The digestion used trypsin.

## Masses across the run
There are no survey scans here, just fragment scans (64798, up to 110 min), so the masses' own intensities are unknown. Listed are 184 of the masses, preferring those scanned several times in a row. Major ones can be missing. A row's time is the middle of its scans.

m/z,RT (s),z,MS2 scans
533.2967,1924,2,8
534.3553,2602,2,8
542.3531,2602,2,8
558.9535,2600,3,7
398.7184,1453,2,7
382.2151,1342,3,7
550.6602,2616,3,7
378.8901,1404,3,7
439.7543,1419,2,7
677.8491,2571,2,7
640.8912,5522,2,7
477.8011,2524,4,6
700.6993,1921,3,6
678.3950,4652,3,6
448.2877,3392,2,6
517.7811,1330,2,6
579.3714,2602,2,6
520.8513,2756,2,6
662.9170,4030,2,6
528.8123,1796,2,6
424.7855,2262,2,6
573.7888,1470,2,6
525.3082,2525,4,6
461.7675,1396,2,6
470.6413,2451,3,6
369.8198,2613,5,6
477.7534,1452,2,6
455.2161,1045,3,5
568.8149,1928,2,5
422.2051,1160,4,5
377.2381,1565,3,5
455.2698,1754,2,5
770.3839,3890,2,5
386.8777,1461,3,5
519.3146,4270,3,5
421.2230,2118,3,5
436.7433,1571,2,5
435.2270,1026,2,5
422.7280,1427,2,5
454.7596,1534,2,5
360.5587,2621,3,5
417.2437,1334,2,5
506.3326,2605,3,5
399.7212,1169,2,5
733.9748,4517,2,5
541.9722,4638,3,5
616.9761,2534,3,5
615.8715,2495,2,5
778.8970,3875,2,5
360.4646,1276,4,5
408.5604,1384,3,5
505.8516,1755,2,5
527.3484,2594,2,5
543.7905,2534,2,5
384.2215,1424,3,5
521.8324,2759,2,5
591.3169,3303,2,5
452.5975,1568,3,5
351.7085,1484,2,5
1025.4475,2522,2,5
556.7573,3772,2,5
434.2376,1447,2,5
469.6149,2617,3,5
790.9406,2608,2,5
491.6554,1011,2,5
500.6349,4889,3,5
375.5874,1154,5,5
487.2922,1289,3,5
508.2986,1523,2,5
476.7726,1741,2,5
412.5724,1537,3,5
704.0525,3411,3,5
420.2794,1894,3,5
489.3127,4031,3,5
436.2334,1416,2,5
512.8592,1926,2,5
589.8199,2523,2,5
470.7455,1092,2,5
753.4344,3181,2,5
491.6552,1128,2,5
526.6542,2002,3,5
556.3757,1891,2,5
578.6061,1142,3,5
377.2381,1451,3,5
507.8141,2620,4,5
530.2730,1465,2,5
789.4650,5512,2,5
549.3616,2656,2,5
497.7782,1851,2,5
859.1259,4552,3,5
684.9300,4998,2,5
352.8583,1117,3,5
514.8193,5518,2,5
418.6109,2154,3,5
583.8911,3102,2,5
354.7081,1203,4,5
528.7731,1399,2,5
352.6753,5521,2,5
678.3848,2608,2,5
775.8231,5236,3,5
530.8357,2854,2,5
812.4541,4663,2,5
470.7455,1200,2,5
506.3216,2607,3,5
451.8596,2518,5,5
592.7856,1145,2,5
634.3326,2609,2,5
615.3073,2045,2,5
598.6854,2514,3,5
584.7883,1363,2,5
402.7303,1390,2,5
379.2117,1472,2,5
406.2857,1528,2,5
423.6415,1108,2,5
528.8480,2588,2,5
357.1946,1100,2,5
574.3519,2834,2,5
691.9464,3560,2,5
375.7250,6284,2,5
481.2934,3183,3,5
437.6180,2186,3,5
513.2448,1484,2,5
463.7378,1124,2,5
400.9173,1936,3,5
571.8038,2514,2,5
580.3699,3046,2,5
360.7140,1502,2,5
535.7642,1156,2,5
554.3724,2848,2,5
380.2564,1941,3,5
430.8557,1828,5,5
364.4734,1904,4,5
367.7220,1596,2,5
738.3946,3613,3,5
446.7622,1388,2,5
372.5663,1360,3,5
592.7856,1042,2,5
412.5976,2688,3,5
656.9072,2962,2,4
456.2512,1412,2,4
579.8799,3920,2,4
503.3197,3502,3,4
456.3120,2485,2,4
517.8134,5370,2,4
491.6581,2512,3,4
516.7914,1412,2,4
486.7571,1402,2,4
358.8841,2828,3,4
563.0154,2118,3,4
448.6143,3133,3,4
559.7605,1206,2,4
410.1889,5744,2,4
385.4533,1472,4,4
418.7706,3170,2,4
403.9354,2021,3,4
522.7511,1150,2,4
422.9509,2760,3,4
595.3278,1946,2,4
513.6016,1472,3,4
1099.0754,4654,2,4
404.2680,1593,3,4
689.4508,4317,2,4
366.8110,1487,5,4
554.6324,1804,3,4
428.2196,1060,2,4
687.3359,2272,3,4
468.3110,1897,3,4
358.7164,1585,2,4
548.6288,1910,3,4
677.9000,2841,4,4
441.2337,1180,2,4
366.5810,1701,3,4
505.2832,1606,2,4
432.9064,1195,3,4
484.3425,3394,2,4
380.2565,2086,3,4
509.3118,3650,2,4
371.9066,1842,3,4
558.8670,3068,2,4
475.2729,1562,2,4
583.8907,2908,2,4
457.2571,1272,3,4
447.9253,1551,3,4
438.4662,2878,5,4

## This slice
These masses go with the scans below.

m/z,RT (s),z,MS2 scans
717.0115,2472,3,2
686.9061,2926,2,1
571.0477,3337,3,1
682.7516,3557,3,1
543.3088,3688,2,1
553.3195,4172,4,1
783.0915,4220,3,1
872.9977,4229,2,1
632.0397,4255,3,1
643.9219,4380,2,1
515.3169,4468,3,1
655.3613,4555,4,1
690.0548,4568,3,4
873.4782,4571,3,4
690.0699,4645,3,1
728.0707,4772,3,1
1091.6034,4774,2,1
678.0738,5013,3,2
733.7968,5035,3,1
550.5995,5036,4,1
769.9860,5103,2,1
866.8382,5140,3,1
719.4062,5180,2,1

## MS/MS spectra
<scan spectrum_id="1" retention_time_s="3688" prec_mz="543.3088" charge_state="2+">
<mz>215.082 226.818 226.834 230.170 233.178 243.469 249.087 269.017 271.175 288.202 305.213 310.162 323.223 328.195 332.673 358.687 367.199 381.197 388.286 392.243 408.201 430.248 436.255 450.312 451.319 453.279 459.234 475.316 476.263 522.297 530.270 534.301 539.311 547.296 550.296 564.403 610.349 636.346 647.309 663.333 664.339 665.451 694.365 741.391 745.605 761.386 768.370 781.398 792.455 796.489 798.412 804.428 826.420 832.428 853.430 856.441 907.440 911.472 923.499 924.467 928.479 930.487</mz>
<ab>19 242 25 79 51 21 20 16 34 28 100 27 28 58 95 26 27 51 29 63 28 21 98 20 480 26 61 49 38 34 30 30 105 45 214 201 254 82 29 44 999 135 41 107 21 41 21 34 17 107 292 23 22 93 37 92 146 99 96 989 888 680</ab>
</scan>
Best candidate: [+304.2071]-SFAMGLR, probability 0.90
Labelled peaks: 288.202: y2 | 476.263: y4 | 547.296: y5 | 694.365: y6 | 392.243: b1 | 539.311: b2 | 610.349: b3 | 741.391: b4 | 798.412: b5 | 271.175: y2-NH3 | 328.195: y3-NH3 | 459.234: y4-NH3 | 530.270: y5-NH3 | 534.301: p-H2O²⁺ | 305.213: cleaved tag

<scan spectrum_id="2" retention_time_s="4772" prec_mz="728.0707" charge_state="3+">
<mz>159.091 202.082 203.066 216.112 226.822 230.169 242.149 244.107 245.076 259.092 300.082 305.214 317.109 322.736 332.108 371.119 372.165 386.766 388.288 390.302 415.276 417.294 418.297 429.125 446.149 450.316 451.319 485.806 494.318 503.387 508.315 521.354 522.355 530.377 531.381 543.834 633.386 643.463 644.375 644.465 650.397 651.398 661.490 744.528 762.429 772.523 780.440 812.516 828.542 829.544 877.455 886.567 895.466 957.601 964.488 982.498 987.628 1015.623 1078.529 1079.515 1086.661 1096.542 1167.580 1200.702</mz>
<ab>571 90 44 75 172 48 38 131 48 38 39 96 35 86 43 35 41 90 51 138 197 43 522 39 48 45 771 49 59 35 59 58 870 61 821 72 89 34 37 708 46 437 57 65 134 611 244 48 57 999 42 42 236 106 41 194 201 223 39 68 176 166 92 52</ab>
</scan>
Best candidate: [+304.2071]-IILQGWANSDEEAK[+304.2071], probability 0.99
Labelled peaks: 451.319: y1 | 522.355: y2 | 651.398: y3 | 780.440: y4 | 895.466: y5 | 982.498: y6 | 1096.542: y7 | 1167.580: y8 | 418.297: b1 | 531.381: b2 | 644.465: b3 | 772.523: b4 | 829.544: b5 | 1015.623: b6 | 1086.661: b7 | 1200.702: b8 | 633.386: y3-H2O | 762.429: y4-H2O | 877.455: y5-H2O | 964.488: y6-H2O | 1078.529: y7-H2O | 1079.515: y7-NH3 | 812.516: b5-NH3 | 390.302: a1 | 503.387: a2 | 744.528: a4 | 987.628: a6 | 202.082: internal NS | 203.066: internal SD | 216.112: internal GW-CO | 242.149: internal LQ | 244.107: internal GW | 245.076: internal DE | 259.092: internal EE | 317.109: internal NSD | 332.108: internal SDE | 372.165: internal QGW | 446.149: internal NSDE | 159.091: Imm-W | 305.214: cleaved tag

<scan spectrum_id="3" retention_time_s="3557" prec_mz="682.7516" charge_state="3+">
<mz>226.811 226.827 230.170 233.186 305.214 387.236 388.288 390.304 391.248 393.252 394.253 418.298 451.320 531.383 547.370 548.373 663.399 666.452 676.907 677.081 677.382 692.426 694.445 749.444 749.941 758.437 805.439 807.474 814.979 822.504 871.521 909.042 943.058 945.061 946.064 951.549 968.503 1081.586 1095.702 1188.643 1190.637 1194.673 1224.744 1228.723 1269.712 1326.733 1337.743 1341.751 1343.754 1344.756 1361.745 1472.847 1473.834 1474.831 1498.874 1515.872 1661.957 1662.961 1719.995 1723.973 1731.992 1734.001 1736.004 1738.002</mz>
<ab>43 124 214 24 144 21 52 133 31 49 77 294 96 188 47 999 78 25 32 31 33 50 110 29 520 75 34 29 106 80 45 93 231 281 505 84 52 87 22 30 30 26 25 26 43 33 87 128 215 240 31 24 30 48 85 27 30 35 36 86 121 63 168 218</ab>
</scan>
Best candidate: [+304.2071]-ILYQEK[+304.2071]DPK[+304.2071], probability 0.99
Labelled peaks: 451.320: y1 | 548.373: y2 | 663.399: y3 | 1095.702: y4 | 1224.744: y5 | 676.907: y6²⁺ | 1515.872: y7 | 758.437: y7²⁺ | 814.979: y8²⁺ | 418.298: b1 | 531.383: b2 | 694.445: b3 | 822.504: b4 | 951.549: b5 | 692.426: b6²⁺ | 1498.874: b7 | 749.941: b7²⁺ | 390.304: a1 | 666.452: a3 | 677.081: p-NH3³⁺ | 677.382: internal EK[+304.2071]D | 805.439: internal QEK[+304.2071]D | 305.214: cleaved tag

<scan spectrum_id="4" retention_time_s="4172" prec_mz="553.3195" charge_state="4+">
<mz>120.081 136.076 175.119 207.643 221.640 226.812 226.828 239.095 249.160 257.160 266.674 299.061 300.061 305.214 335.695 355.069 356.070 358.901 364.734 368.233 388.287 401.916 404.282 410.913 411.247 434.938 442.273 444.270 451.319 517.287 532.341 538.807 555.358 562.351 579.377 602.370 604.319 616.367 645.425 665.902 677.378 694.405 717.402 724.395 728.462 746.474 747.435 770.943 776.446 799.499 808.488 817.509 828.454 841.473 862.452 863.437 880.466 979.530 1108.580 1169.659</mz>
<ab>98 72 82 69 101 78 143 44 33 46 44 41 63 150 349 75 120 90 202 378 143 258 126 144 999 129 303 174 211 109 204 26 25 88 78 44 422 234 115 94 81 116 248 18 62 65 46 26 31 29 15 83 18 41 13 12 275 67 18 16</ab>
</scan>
Best candidate: [+304.2071]-HLDK[+304.2071]EVYLSGWVR, probability 0.99
Labelled peaks: 175.119: y1 | 517.287: y4 | 604.319: y5 | 717.402: y6 | 880.466: y7 | 979.530: y8 | 1108.580: y9 | 770.943: y10²⁺ | 828.454: y11²⁺ | 442.273: b1 | 221.640: b1²⁺ | 555.358: b2 | 335.695: b3²⁺ | 368.233: b4³⁺ | 616.367: b5²⁺ | 411.247: b5³⁺ | 665.902: b6²⁺ | 444.270: b6³⁺ | 747.435: b7²⁺ | 257.160: y2-NH3 | 862.452: y7-H2O | 863.437: y7-NH3 | 562.351: internal K[+304.2071]E | 677.378: internal DK[+304.2071]E | 776.446: internal DK[+304.2071]EV | 136.076: Imm-Y | 305.214: cleaved tag
Probable co-eluting peptide: [+304.2071]-VQLTAFDQK[+304.2071], charge 3, m/z 553.33; its peaks: 451.319: y1 | 532.341: b2 | 579.377: y2 | 645.425: b3 | 694.405: y3 | 746.474: b4 | 817.509: b5 | 841.473: y4

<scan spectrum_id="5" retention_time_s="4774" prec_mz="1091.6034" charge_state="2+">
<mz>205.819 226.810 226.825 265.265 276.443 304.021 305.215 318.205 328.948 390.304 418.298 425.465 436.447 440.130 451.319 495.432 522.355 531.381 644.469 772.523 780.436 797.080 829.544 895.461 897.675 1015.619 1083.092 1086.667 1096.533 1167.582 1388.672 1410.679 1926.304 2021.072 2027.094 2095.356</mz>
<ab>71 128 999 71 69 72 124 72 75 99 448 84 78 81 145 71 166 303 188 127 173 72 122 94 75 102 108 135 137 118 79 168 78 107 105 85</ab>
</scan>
Same neutral mass as scan 2, in a different charge state and at about the same time. Recurring here: that scan's b6, b7, y1, y2, y4, y5, y7 and y8.
Best candidate: [+304.2071]-IILQGWANSDEEAK[+304.2071], probability 0.99
Labelled peaks: 451.319: y1 | 522.355: y2 | 780.436: y4 | 895.461: y5 | 1096.533: y7 | 1167.582: y8 | 1410.679: y10 | 418.298: b1 | 531.381: b2 | 644.469: b3 | 772.523: b4 | 829.544: b5 | 1015.619: b6 | 1086.667: b7 | 390.304: a1 | 1083.092: p-NH3²⁺ | 305.215: cleaved tag

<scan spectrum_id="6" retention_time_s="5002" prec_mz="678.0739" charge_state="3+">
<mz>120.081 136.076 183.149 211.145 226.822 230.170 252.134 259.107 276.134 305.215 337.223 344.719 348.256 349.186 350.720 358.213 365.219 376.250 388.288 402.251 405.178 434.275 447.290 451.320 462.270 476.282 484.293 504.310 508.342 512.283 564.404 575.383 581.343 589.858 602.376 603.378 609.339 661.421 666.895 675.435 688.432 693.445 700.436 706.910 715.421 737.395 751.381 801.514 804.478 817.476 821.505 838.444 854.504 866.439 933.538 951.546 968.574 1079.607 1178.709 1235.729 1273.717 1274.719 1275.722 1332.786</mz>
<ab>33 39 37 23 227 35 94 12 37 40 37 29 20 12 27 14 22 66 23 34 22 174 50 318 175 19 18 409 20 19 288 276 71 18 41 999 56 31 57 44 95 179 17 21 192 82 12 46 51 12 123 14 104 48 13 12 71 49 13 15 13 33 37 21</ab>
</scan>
Best candidate: [+304.2071]-AAGVPPGPLFQELK[+304.2071], probability 0.99
Labelled peaks: 451.320: y1 | 564.404: y2 | 693.445: y3 | 821.505: y4 | 968.574: y5 | 1178.709: y7 | 589.858: y7²⁺ | 1235.729: y8 | 1332.786: y9 | 666.895: y9²⁺ | 715.421: y10²⁺ | 376.250: b1 | 447.290: b2 | 504.310: b3 | 603.378: b4 | 700.436: b5 | 854.504: b7 | 675.435: y3-H2O | 804.478: y4-NH3 | 402.251: y4-H2O²⁺ | 476.282: y5-NH3²⁺ | 581.343: y7-NH3²⁺ | 706.910: y10-NH3²⁺ | 348.256: a1 | 575.383: a4 | 183.149: internal PL-CO | 211.145: internal PL | 252.134: internal PPG | 276.134: internal FQ | 349.186: internal PPGP | 358.213: internal PLF | 365.219: internal PGPL | 405.178: internal FQE | 462.270: internal PPGPL | 512.283: internal PGPLF | 609.339: internal PPGPLF | 120.081: Imm-F | 305.215: cleaved tag

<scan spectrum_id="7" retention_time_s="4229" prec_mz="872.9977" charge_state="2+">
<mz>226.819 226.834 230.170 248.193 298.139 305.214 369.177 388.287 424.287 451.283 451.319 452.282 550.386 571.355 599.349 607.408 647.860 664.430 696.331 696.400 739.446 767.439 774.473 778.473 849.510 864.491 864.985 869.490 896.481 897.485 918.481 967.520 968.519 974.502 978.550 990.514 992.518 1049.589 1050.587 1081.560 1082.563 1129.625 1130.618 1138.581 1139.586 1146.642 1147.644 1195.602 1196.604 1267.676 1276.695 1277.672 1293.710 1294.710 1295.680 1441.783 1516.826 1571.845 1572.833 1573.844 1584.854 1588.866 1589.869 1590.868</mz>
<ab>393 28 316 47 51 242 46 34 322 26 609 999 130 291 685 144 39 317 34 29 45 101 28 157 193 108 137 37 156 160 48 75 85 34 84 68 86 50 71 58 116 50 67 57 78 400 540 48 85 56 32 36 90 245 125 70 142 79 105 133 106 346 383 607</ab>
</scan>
Best candidate: [+304.2071]-FFPAEANGGVK[+304.2071], probability 0.99
Labelled peaks: 451.319: y1 | 550.386: y2 | 607.408: y3 | 664.430: y4 | 778.473: y5 | 849.510: y6 | 978.550: y7 | 1049.589: y8 | 1146.642: y9 | 1293.710: y10 | 452.282: b1 | 599.349: b2 | 696.400: b3 | 767.439: b4 | 896.481: b5 | 967.520: b6 | 1081.560: b7 | 1138.581: b8 | 1195.602: b9 | 424.287: a1 | 571.355: a2 | 739.446: a4 | 298.139: internal PAE | 369.177: internal PAEA | 305.214: cleaved tag | 897.485: b5 M+1 | 968.519: b6 M+1 | 1139.586: b8 M+1 | 1147.644: y9 M+1

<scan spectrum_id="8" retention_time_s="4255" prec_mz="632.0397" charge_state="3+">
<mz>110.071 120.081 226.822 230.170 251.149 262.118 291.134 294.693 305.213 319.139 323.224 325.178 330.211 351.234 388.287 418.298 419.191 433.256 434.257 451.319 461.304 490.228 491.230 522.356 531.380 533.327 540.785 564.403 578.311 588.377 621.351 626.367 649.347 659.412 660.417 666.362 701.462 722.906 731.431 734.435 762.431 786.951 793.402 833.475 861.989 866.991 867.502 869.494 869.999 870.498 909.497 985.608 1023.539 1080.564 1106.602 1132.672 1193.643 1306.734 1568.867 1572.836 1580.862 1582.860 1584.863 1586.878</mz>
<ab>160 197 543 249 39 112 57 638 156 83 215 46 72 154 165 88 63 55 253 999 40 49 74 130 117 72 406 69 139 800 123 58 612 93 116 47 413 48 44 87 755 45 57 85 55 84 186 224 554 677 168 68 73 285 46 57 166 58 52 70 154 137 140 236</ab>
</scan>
Best candidate: [+304.2071]-ESGAIFNGIIHK[+304.2071], probability 0.99
Labelled peaks: 451.319: y1 | 588.377: y2 | 294.693: y2²⁺ | 701.462: y3 | 351.234: y3²⁺ | 985.608: y6 | 1132.672: y7 | 434.257: b1 | 578.311: b3 | 649.347: b4 | 762.431: b5 | 909.497: b6 | 1023.539: b7 | 1080.564: b8 | 1193.643: b9 | 1306.734: b10 | 621.351: a4 | 734.435: a5 | 626.367: p-NH3³⁺ | 251.149: internal IH | 262.118: internal FN | 319.139: internal FNG | 110.071: Imm-H | 120.081: Imm-F | 305.213: cleaved tag

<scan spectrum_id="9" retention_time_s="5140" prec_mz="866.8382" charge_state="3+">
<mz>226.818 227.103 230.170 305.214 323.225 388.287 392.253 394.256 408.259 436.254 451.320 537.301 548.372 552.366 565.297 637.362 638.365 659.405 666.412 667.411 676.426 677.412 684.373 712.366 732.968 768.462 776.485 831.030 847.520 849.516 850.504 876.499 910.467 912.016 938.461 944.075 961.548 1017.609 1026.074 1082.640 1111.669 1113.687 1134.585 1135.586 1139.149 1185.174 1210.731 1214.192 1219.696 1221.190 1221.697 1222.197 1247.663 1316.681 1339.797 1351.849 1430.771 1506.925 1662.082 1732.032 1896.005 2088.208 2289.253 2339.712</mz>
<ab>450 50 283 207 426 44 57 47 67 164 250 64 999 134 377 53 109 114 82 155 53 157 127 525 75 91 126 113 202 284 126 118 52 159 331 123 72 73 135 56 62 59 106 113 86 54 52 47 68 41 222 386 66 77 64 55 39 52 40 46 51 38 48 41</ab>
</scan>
Best candidate: [+304.2071]-MLPSK[+304.2071]EVEQTGLEPK[+304.2071], probability 0.75
Labelled peaks: 451.320: y1 | 548.372: y2 | 677.412: y3 | 847.520: y5 | 436.254: b1 | 876.499: b10²⁺ | 961.548: b12²⁺ | 1026.074: b13²⁺ | 659.405: y3-H2O | 408.259: a1 | 305.214: cleaved tag

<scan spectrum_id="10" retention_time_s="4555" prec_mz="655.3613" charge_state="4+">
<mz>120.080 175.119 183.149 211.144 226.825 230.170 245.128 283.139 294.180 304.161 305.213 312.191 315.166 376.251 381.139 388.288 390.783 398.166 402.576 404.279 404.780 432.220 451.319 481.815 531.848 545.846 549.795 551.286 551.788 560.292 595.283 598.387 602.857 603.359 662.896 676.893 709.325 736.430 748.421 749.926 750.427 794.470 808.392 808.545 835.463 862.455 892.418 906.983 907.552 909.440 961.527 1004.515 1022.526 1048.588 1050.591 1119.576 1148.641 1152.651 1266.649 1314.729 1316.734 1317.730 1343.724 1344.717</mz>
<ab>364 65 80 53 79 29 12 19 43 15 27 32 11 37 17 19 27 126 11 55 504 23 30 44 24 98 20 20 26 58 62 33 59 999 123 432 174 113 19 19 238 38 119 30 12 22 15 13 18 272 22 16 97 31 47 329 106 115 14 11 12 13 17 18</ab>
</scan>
Best candidate: [+304.2071]-AK[+304.2071]PGQDFFPLTVNYQER, probability 0.99
Labelled peaks: 175.119: y1 | 304.161: y2 | 432.220: y3 | 595.283: y4 | 709.325: y5 | 808.392: y6 | 909.440: y7 | 1022.526: y8 | 1119.576: y9 | 560.292: y9²⁺ | 1266.649: y10 | 376.251: b1 | 808.545: b2 | 404.780: b2²⁺ | 481.815: b4²⁺ | 545.846: b5²⁺ | 603.359: b6²⁺ | 676.893: b7²⁺ | 750.427: b8²⁺ | 892.418: y7-NH3 | 1004.515: y8-H2O | 551.286: y9-H2O²⁺ | 183.149: internal PL-CO | 211.144: internal PL | 245.128: internal FP | 283.139: internal PGQ | 294.180: internal PLT-H2O | 312.191: internal PLT | 315.166: internal TVN | 398.166: internal PGQD | 120.080: Imm-F | 305.213: cleaved tag | 551.788: y9-H2O²⁺ M+1

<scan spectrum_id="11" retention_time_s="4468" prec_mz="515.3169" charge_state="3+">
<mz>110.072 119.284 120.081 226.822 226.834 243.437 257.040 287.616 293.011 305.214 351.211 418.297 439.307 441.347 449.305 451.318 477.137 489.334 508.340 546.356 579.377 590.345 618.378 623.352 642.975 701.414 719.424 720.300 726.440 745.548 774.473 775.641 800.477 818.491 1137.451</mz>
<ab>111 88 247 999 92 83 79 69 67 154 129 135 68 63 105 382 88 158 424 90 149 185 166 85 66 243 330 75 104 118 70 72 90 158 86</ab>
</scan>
Best candidate: [+304.2071]-LAETVFAGK[+304.2071], probability 0.99
Labelled peaks: 451.318: y1 | 508.340: y2 | 579.377: y3 | 726.440: y4 | 418.297: b1 | 489.334: b2 | 618.378: b3 | 719.424: b4 | 818.491: b5 | 701.414: b4-H2O | 800.477: b5-H2O | 120.081: Imm-F | 305.214: cleaved tag

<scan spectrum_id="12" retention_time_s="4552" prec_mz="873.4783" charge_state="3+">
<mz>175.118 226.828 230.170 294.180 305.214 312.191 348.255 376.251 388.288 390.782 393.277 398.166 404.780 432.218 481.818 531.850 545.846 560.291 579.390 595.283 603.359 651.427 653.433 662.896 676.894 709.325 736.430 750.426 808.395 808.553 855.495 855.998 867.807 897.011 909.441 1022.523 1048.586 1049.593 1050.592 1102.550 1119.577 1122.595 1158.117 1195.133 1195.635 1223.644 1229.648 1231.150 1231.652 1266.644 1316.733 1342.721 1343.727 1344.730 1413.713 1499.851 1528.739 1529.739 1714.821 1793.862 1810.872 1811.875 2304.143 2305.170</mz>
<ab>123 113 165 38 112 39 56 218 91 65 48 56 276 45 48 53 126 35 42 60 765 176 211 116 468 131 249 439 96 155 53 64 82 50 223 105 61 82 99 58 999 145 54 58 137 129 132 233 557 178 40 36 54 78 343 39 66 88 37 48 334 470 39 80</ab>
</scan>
The same neutral mass as scan 10, at another charge and at about the same time. Recurring here: that scan's y4, y5, y6, y7, y8, y9, y9²⁺ and y10.
Best candidate: [+304.2071]-AK[+304.2071]PGQDFFPLTVNYQER, probability 0.99
Labelled peaks: 175.118: y1 | 432.218: y3 | 595.283: y4 | 709.325: y5 | 808.395: y6 | 909.441: y7 | 1022.523: y8 | 1119.577: y9 | 560.291: y9²⁺ | 1266.644: y10 | 1413.713: y11 | 1528.739: y12 | 1810.872: y15 | 376.251: b1 | 808.553: b2 | 404.780: b2²⁺ | 481.818: b4²⁺ | 545.846: b5²⁺ | 603.359: b6²⁺ | 676.894: b7²⁺ | 1499.851: b8 | 750.426: b8²⁺ | 855.495: b10²⁺ | 1102.550: y9-NH3 | 897.011: b11-H2O²⁺ | 348.255: a1 | 867.807: p-NH3³⁺ | 294.180: internal PLT-H2O | 312.191: internal PLT | 398.166: internal PGQD | 305.214: cleaved tag | 855.998: b10²⁺ M+1 | 1529.739: y12 M+1 | 1811.875: y15 M+1

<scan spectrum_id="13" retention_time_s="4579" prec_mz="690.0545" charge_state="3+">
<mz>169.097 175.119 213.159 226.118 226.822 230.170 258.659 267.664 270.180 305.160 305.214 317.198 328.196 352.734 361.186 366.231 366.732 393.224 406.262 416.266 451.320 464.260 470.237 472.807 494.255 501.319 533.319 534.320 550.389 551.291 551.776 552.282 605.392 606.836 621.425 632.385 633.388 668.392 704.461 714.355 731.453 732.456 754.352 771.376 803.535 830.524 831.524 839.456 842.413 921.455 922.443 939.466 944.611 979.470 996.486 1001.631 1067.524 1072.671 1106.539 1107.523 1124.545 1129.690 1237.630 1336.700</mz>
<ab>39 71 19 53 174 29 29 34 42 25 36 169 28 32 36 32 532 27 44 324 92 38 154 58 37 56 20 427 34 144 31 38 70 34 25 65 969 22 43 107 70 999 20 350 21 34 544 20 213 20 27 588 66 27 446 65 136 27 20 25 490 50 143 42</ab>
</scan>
Best candidate: [+304.2071]-TQVVVLGAGPAGYSAAFR, probability 0.99
Labelled peaks: 175.119: y1 | 393.224: y3 | 464.260: y4 | 551.291: y5 | 714.355: y6 | 771.376: y7 | 842.413: y8 | 939.466: y9 | 470.237: y9²⁺ | 996.486: y10 | 1067.524: y11 | 1124.545: y12 | 1237.630: y13 | 1336.700: y14 | 406.262: b1 | 534.320: b2 | 633.388: b3 | 732.456: b4 | 831.524: b5 | 944.611: b6 | 1001.631: b7 | 1072.671: b8 | 1129.690: b9 | 305.160: y2-NH3 | 754.352: y7-NH3 | 921.455: y9-H2O | 922.443: y9-NH3 | 979.470: y10-NH3 | 1106.539: y12-H2O | 1107.523: y12-NH3 | 605.392: a3 | 704.461: a4 | 803.535: a5 | 169.097: internal PA | 213.159: internal VL | 226.118: internal AGP | 270.180: internal VLG | 305.214: cleaved tag

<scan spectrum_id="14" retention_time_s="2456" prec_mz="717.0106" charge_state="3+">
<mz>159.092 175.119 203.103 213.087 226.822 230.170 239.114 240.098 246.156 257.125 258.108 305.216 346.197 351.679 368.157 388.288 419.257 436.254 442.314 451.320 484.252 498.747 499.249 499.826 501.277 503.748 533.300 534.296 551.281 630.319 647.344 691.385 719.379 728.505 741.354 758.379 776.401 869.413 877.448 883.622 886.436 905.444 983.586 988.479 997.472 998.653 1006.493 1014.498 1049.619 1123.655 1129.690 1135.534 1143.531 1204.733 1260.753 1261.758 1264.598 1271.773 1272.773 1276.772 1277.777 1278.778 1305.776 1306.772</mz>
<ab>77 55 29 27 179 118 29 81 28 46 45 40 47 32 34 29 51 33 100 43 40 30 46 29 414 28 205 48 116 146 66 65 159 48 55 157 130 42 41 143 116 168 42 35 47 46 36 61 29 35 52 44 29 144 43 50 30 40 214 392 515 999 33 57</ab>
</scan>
Best candidate: [+304.2071]-NNWGQ[+0.9840]TEQQQEPSAAR, probability 0.99
Labelled peaks: 175.119: y1 | 246.156: y2 | 501.277: y5 | 630.319: y6 | 758.379: y7 | 886.436: y8 | 1014.498: y9 | 1143.531: y10 | 419.257: b1 | 533.300: b2 | 719.379: b3 | 776.401: b4 | 905.444: b5 | 1006.493: b6 | 1135.534: b7 | 484.252: y5-NH3 | 741.354: y7-NH3 | 869.413: y8-NH3 | 997.472: y9-NH3 | 498.747: y9-H2O²⁺ | 988.479: b6-H2O | 691.385: a3 | 877.448: a5 | 159.092: Imm-W | 305.216: cleaved tag

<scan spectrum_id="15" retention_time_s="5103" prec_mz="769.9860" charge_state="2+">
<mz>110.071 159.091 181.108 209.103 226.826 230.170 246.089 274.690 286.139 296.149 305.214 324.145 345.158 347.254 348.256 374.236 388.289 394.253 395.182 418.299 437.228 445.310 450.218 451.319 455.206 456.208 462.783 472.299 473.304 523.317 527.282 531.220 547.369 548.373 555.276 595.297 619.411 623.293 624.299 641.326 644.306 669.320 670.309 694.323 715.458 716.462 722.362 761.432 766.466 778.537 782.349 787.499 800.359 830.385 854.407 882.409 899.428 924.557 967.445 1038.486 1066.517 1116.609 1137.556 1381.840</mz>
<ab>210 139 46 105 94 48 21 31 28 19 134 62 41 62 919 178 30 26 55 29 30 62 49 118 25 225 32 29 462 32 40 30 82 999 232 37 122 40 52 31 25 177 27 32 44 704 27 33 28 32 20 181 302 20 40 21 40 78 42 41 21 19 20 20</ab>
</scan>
Best candidate: unidentified

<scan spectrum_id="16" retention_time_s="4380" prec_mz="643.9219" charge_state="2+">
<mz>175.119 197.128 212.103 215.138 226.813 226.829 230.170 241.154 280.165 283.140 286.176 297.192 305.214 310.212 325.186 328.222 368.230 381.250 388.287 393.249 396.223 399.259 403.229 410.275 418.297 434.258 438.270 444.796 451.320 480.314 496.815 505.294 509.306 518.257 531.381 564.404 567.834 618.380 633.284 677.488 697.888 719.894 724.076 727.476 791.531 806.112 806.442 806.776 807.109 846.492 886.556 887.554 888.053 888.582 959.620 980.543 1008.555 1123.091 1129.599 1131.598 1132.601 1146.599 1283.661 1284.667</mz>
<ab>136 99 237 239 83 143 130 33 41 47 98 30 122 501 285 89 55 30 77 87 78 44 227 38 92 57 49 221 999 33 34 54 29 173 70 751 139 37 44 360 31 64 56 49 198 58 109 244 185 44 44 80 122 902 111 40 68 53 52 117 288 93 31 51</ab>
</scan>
Best candidate: LTIAPNLLK[+304.2071], probability 0.99
Labelled peaks: 451.320: y1 | 564.404: y2 | 677.488: y3 | 791.531: y4 | 888.582: y5 | 444.796: y5²⁺ | 959.620: y6 | 480.314: y6²⁺ | 215.138: b2 | 328.222: b3 | 399.259: b4 | 197.128: b2-H2O | 310.212: b3-H2O | 381.250: b4-H2O | 212.103: internal PN | 283.140: internal APN | 286.176: internal TIA | 325.186: internal PNL | 396.223: internal IAPN | 438.270: internal PNLL | 305.214: cleaved tag

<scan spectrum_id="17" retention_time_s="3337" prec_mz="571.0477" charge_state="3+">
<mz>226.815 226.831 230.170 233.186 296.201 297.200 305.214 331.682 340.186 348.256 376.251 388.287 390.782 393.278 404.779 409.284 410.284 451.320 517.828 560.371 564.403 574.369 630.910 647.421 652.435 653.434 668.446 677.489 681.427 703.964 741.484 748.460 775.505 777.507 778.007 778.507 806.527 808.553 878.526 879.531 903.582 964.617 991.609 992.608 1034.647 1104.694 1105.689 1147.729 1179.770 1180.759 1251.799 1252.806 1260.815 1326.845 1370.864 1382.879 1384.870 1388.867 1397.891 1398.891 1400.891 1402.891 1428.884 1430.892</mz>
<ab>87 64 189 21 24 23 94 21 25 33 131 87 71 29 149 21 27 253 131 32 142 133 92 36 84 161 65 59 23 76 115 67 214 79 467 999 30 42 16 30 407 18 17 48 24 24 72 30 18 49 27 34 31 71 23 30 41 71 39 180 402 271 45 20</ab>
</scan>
Best candidate: [+304.2071]-AK[+304.2071]PEIIK[+304.2071], probability 0.99
Labelled peaks: 451.320: y1 | 564.403: y2 | 677.489: y3 | 806.527: y4 | 903.582: y5 | 668.446: y6²⁺ | 376.251: b1 | 808.553: b2 | 404.779: b2²⁺ | 1034.647: b4 | 517.828: b4²⁺ | 1147.729: b5 | 574.369: b5²⁺ | 1260.815: b6 | 630.910: b6²⁺ | 348.256: a1 | 340.186: internal PEI | 305.214: cleaved tag

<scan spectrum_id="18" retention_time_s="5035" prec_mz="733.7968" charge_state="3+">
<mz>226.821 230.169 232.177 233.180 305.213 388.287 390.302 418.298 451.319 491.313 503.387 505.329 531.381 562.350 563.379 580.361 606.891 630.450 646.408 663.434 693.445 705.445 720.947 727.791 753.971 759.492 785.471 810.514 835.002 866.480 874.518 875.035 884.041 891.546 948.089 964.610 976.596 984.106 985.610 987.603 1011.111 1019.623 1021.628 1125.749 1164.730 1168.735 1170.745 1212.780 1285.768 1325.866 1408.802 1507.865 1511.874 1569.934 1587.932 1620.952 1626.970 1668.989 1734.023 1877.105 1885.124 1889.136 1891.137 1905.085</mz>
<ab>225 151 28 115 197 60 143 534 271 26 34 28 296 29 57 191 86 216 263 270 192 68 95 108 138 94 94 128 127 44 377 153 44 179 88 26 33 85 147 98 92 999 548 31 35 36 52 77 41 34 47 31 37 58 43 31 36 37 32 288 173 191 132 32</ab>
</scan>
Best candidate: [+304.2071]-LLVEDISK[+304.2071]LEK[+304.2071], probability 0.99
Labelled peaks: 451.319: y1 | 580.361: y2 | 693.445: y3 | 1125.749: y4 | 563.379: y4²⁺ | 1212.780: y5 | 606.891: y5²⁺ | 1325.866: y6 | 663.434: y6²⁺ | 720.947: y7²⁺ | 1569.934: y8 | 785.471: y8²⁺ | 1668.989: y9 | 835.002: y9²⁺ | 891.546: y10²⁺ | 418.298: b1 | 531.381: b2 | 630.450: b3 | 759.492: b4 | 874.518: b5 | 987.603: b6 | 753.971: b8²⁺ | 810.514: b9²⁺ | 875.035: b10²⁺ | 562.350: y2-H2O | 390.302: a1 | 503.387: a2 | 727.791: p-H2O³⁺ | 305.213: cleaved tag

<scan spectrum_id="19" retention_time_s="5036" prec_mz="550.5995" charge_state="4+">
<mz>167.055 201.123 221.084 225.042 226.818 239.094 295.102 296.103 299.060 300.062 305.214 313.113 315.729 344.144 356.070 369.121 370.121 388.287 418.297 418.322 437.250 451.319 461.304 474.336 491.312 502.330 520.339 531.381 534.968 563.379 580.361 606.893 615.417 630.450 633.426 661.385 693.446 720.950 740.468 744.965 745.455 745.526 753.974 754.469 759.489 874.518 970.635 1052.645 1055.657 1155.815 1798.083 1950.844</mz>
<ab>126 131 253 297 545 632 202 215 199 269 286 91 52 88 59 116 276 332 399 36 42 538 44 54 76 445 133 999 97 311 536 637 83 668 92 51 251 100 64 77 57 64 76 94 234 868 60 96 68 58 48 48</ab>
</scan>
The same neutral mass as scan 18, at another charge and at about the same time. Recurring here: scan 18's b5, b8²⁺, y1, y2, y3, y4²⁺, y5²⁺ and y7²⁺.
Best candidate: [+304.2071]-LLVEDISK[+304.2071]LEK[+304.2071], probability 0.99
Labelled peaks: 451.319: y1 | 580.361: y2 | 693.446: y3 | 563.379: y4²⁺ | 606.893: y5²⁺ | 720.950: y7²⁺ | 418.297: b1 | 531.381: b2 | 630.450: b3 | 759.489: b4 | 874.518: b5 | 753.974: b8²⁺ | 744.965: b8-H2O²⁺ | 745.455: b8-NH3²⁺ | 201.123: internal IS | 344.144: internal VED | 502.330: internal SK[+304.2071]-H2O | 520.339: internal SK[+304.2071] | 615.417: internal ISK[+304.2071]-H2O | 633.426: internal ISK[+304.2071] | 305.214: cleaved tag

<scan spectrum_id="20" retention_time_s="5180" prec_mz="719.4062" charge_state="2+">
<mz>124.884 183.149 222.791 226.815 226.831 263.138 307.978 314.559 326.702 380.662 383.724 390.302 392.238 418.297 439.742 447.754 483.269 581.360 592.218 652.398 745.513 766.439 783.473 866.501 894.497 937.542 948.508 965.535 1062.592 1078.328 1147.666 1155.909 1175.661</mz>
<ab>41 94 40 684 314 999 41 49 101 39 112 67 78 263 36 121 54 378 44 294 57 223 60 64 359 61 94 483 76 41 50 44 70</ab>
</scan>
Best candidate: [+304.2071]-LYANQAPIPF, probability 0.99
Labelled peaks: 263.138: y2 | 418.297: b1 | 581.360: b2 | 652.398: b3 | 766.439: b4 | 894.497: b5 | 965.535: b6 | 1062.592: b7 | 1175.661: b8 | 948.508: b6-NH3 | 390.302: a1 | 866.501: a5 | 937.542: a6

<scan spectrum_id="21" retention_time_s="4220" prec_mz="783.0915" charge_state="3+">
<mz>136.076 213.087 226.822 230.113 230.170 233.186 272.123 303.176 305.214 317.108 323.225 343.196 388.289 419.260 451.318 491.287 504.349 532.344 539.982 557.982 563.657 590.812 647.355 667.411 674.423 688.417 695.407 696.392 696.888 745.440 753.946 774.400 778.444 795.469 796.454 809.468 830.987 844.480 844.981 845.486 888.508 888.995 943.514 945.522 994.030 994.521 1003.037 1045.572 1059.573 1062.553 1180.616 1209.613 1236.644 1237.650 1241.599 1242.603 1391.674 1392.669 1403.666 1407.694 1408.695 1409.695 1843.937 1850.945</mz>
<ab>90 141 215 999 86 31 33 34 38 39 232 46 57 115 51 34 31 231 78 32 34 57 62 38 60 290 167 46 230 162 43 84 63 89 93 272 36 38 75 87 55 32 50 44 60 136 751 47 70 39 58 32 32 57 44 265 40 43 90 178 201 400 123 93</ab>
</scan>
Best candidate: [+304.2071]-NLYTFK[+304.2071]NQASNDLPN, probability 0.99
Labelled peaks: 230.113: y2 | 343.196: y3 | 419.260: b1 | 532.344: b2 | 695.407: b3 | 796.454: b4 | 943.514: b5 | 688.417: b6²⁺ | 745.440: b7²⁺ | 809.468: b8²⁺ | 844.981: b9²⁺ | 888.508: b10²⁺ | 945.522: b11²⁺ | 1003.037: b12²⁺ | 1059.573: b13²⁺ | 213.087: y2-NH3 | 778.444: b4-H2O | 994.030: b12-H2O²⁺ | 994.521: b12-NH3²⁺ | 504.349: a2 | 667.411: a3 | 317.108: internal SND | 795.469: internal TFK[+304.2071]N | 136.076: Imm-Y | 305.214: cleaved tag | 845.486: b9²⁺ M+1

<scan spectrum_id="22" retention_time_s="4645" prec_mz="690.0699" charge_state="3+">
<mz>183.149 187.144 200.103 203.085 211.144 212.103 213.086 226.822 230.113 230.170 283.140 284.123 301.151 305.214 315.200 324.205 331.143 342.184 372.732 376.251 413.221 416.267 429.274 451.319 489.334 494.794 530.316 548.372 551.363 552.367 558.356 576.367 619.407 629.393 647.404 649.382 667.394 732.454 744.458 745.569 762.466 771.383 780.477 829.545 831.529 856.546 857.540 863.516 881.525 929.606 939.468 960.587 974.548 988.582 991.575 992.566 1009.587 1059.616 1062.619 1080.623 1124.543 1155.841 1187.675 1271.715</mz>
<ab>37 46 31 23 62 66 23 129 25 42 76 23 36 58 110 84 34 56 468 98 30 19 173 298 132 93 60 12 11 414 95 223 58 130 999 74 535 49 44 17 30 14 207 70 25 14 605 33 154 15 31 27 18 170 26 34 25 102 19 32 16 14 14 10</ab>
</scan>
Best candidate: [+304.2071]-ALSAPLMAQTIDTK[+304.2071], probability 0.99
Labelled peaks: 451.319: y1 | 552.367: y2 | 667.394: y3 | 780.477: y4 | 881.525: y5 | 1009.587: y6 | 1080.623: y7 | 376.251: b1 | 489.334: b2 | 576.367: b3 | 647.404: b4 | 744.458: b5 | 857.540: b6 | 988.582: b7 | 1059.616: b8 | 1187.675: b9 | 649.382: y3-H2O | 762.466: y4-H2O | 863.516: y5-H2O | 991.575: y6-H2O | 992.566: y6-NH3 | 1062.619: y7-H2O | 558.356: b3-H2O | 629.393: b4-H2O | 548.372: a3 | 619.407: a4 | 829.545: a6 | 960.587: a7 | 183.149: internal PL-CO | 200.103: internal AQ | 203.085: internal MA | 211.144: internal PL | 212.103: internal QT-H2O | 230.113: internal QT | 283.140: internal AQT-H2O | 301.151: internal AQT | 331.143: internal MAQ | 342.184: internal PLM | 413.221: internal APLM | 305.214: cleaved tag

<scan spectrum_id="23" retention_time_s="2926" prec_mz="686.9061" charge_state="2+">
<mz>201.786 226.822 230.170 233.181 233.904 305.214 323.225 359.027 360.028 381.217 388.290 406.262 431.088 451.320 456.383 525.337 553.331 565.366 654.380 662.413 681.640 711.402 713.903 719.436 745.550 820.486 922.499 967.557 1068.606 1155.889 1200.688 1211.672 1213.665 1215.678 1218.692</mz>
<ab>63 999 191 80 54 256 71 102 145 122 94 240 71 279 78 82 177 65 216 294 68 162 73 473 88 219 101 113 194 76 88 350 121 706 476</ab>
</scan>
Best candidate: [+304.2071]-TFTGPNK[+304.2071], probability 0.99
Labelled peaks: 451.320: y1 | 565.366: y2 | 662.413: y3 | 719.436: y4 | 820.486: y5 | 967.557: y6 | 406.262: b1 | 553.331: b2 | 654.380: b3 | 711.402: b4 | 922.499: b6 | 525.337: a2 | 305.214: cleaved tag

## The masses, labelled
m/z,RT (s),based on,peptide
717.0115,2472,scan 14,[+304.2071]-NNWGQ[+0.9840]TEQQQEPSAAR
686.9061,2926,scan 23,[+304.2071]-TFTGPNK[+304.2071]
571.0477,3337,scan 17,[+304.2071]-AK[+304.2071]PEIIK[+304.2071]
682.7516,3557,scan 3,[+304.2071]-ILYQEK[+304.2071]DPK[+304.2071]
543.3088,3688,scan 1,[+304.2071]-SFAMGLR
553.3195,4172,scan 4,[+304.2071]-HLDK[+304.2071]EVYLSGWVR
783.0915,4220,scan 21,[+304.2071]-NLYTFK[+304.2071]NQASNDLPN
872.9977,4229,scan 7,[+304.2071]-FFPAEANGGVK[+304.2071]
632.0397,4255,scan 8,[+304.2071]-ESGAIFNGIIHK[+304.2071]
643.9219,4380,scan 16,LTIAPNLLK[+304.2071]
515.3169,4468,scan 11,[+304.2071]-LAETVFAGK[+304.2071]
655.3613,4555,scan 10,[+304.2071]-AK[+304.2071]PGQDFFPLTVNYQER
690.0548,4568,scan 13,[+304.2071]-TQVVVLGAGPAGYSAAFR
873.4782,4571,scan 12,[+304.2071]-AK[+304.2071]PGQDFFPLTVNYQER
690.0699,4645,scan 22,[+304.2071]-ALSAPLMAQTIDTK[+304.2071]
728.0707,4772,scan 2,[+304.2071]-IILQGWANSDEEAK[+304.2071]
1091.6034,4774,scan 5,[+304.2071]-IILQGWANSDEEAK[+304.2071]
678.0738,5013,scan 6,[+304.2071]-AAGVPPGPLFQELK[+304.2071]
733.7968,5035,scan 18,[+304.2071]-LLVEDISK[+304.2071]LEK[+304.2071]
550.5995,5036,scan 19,[+304.2071]-LLVEDISK[+304.2071]LEK[+304.2071]
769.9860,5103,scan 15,unknown
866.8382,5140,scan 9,[+304.2071]-MLPSK[+304.2071]EVEQTGLEPK[+304.2071] (uncertain)
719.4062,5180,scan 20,[+304.2071]-LYANQAPIPF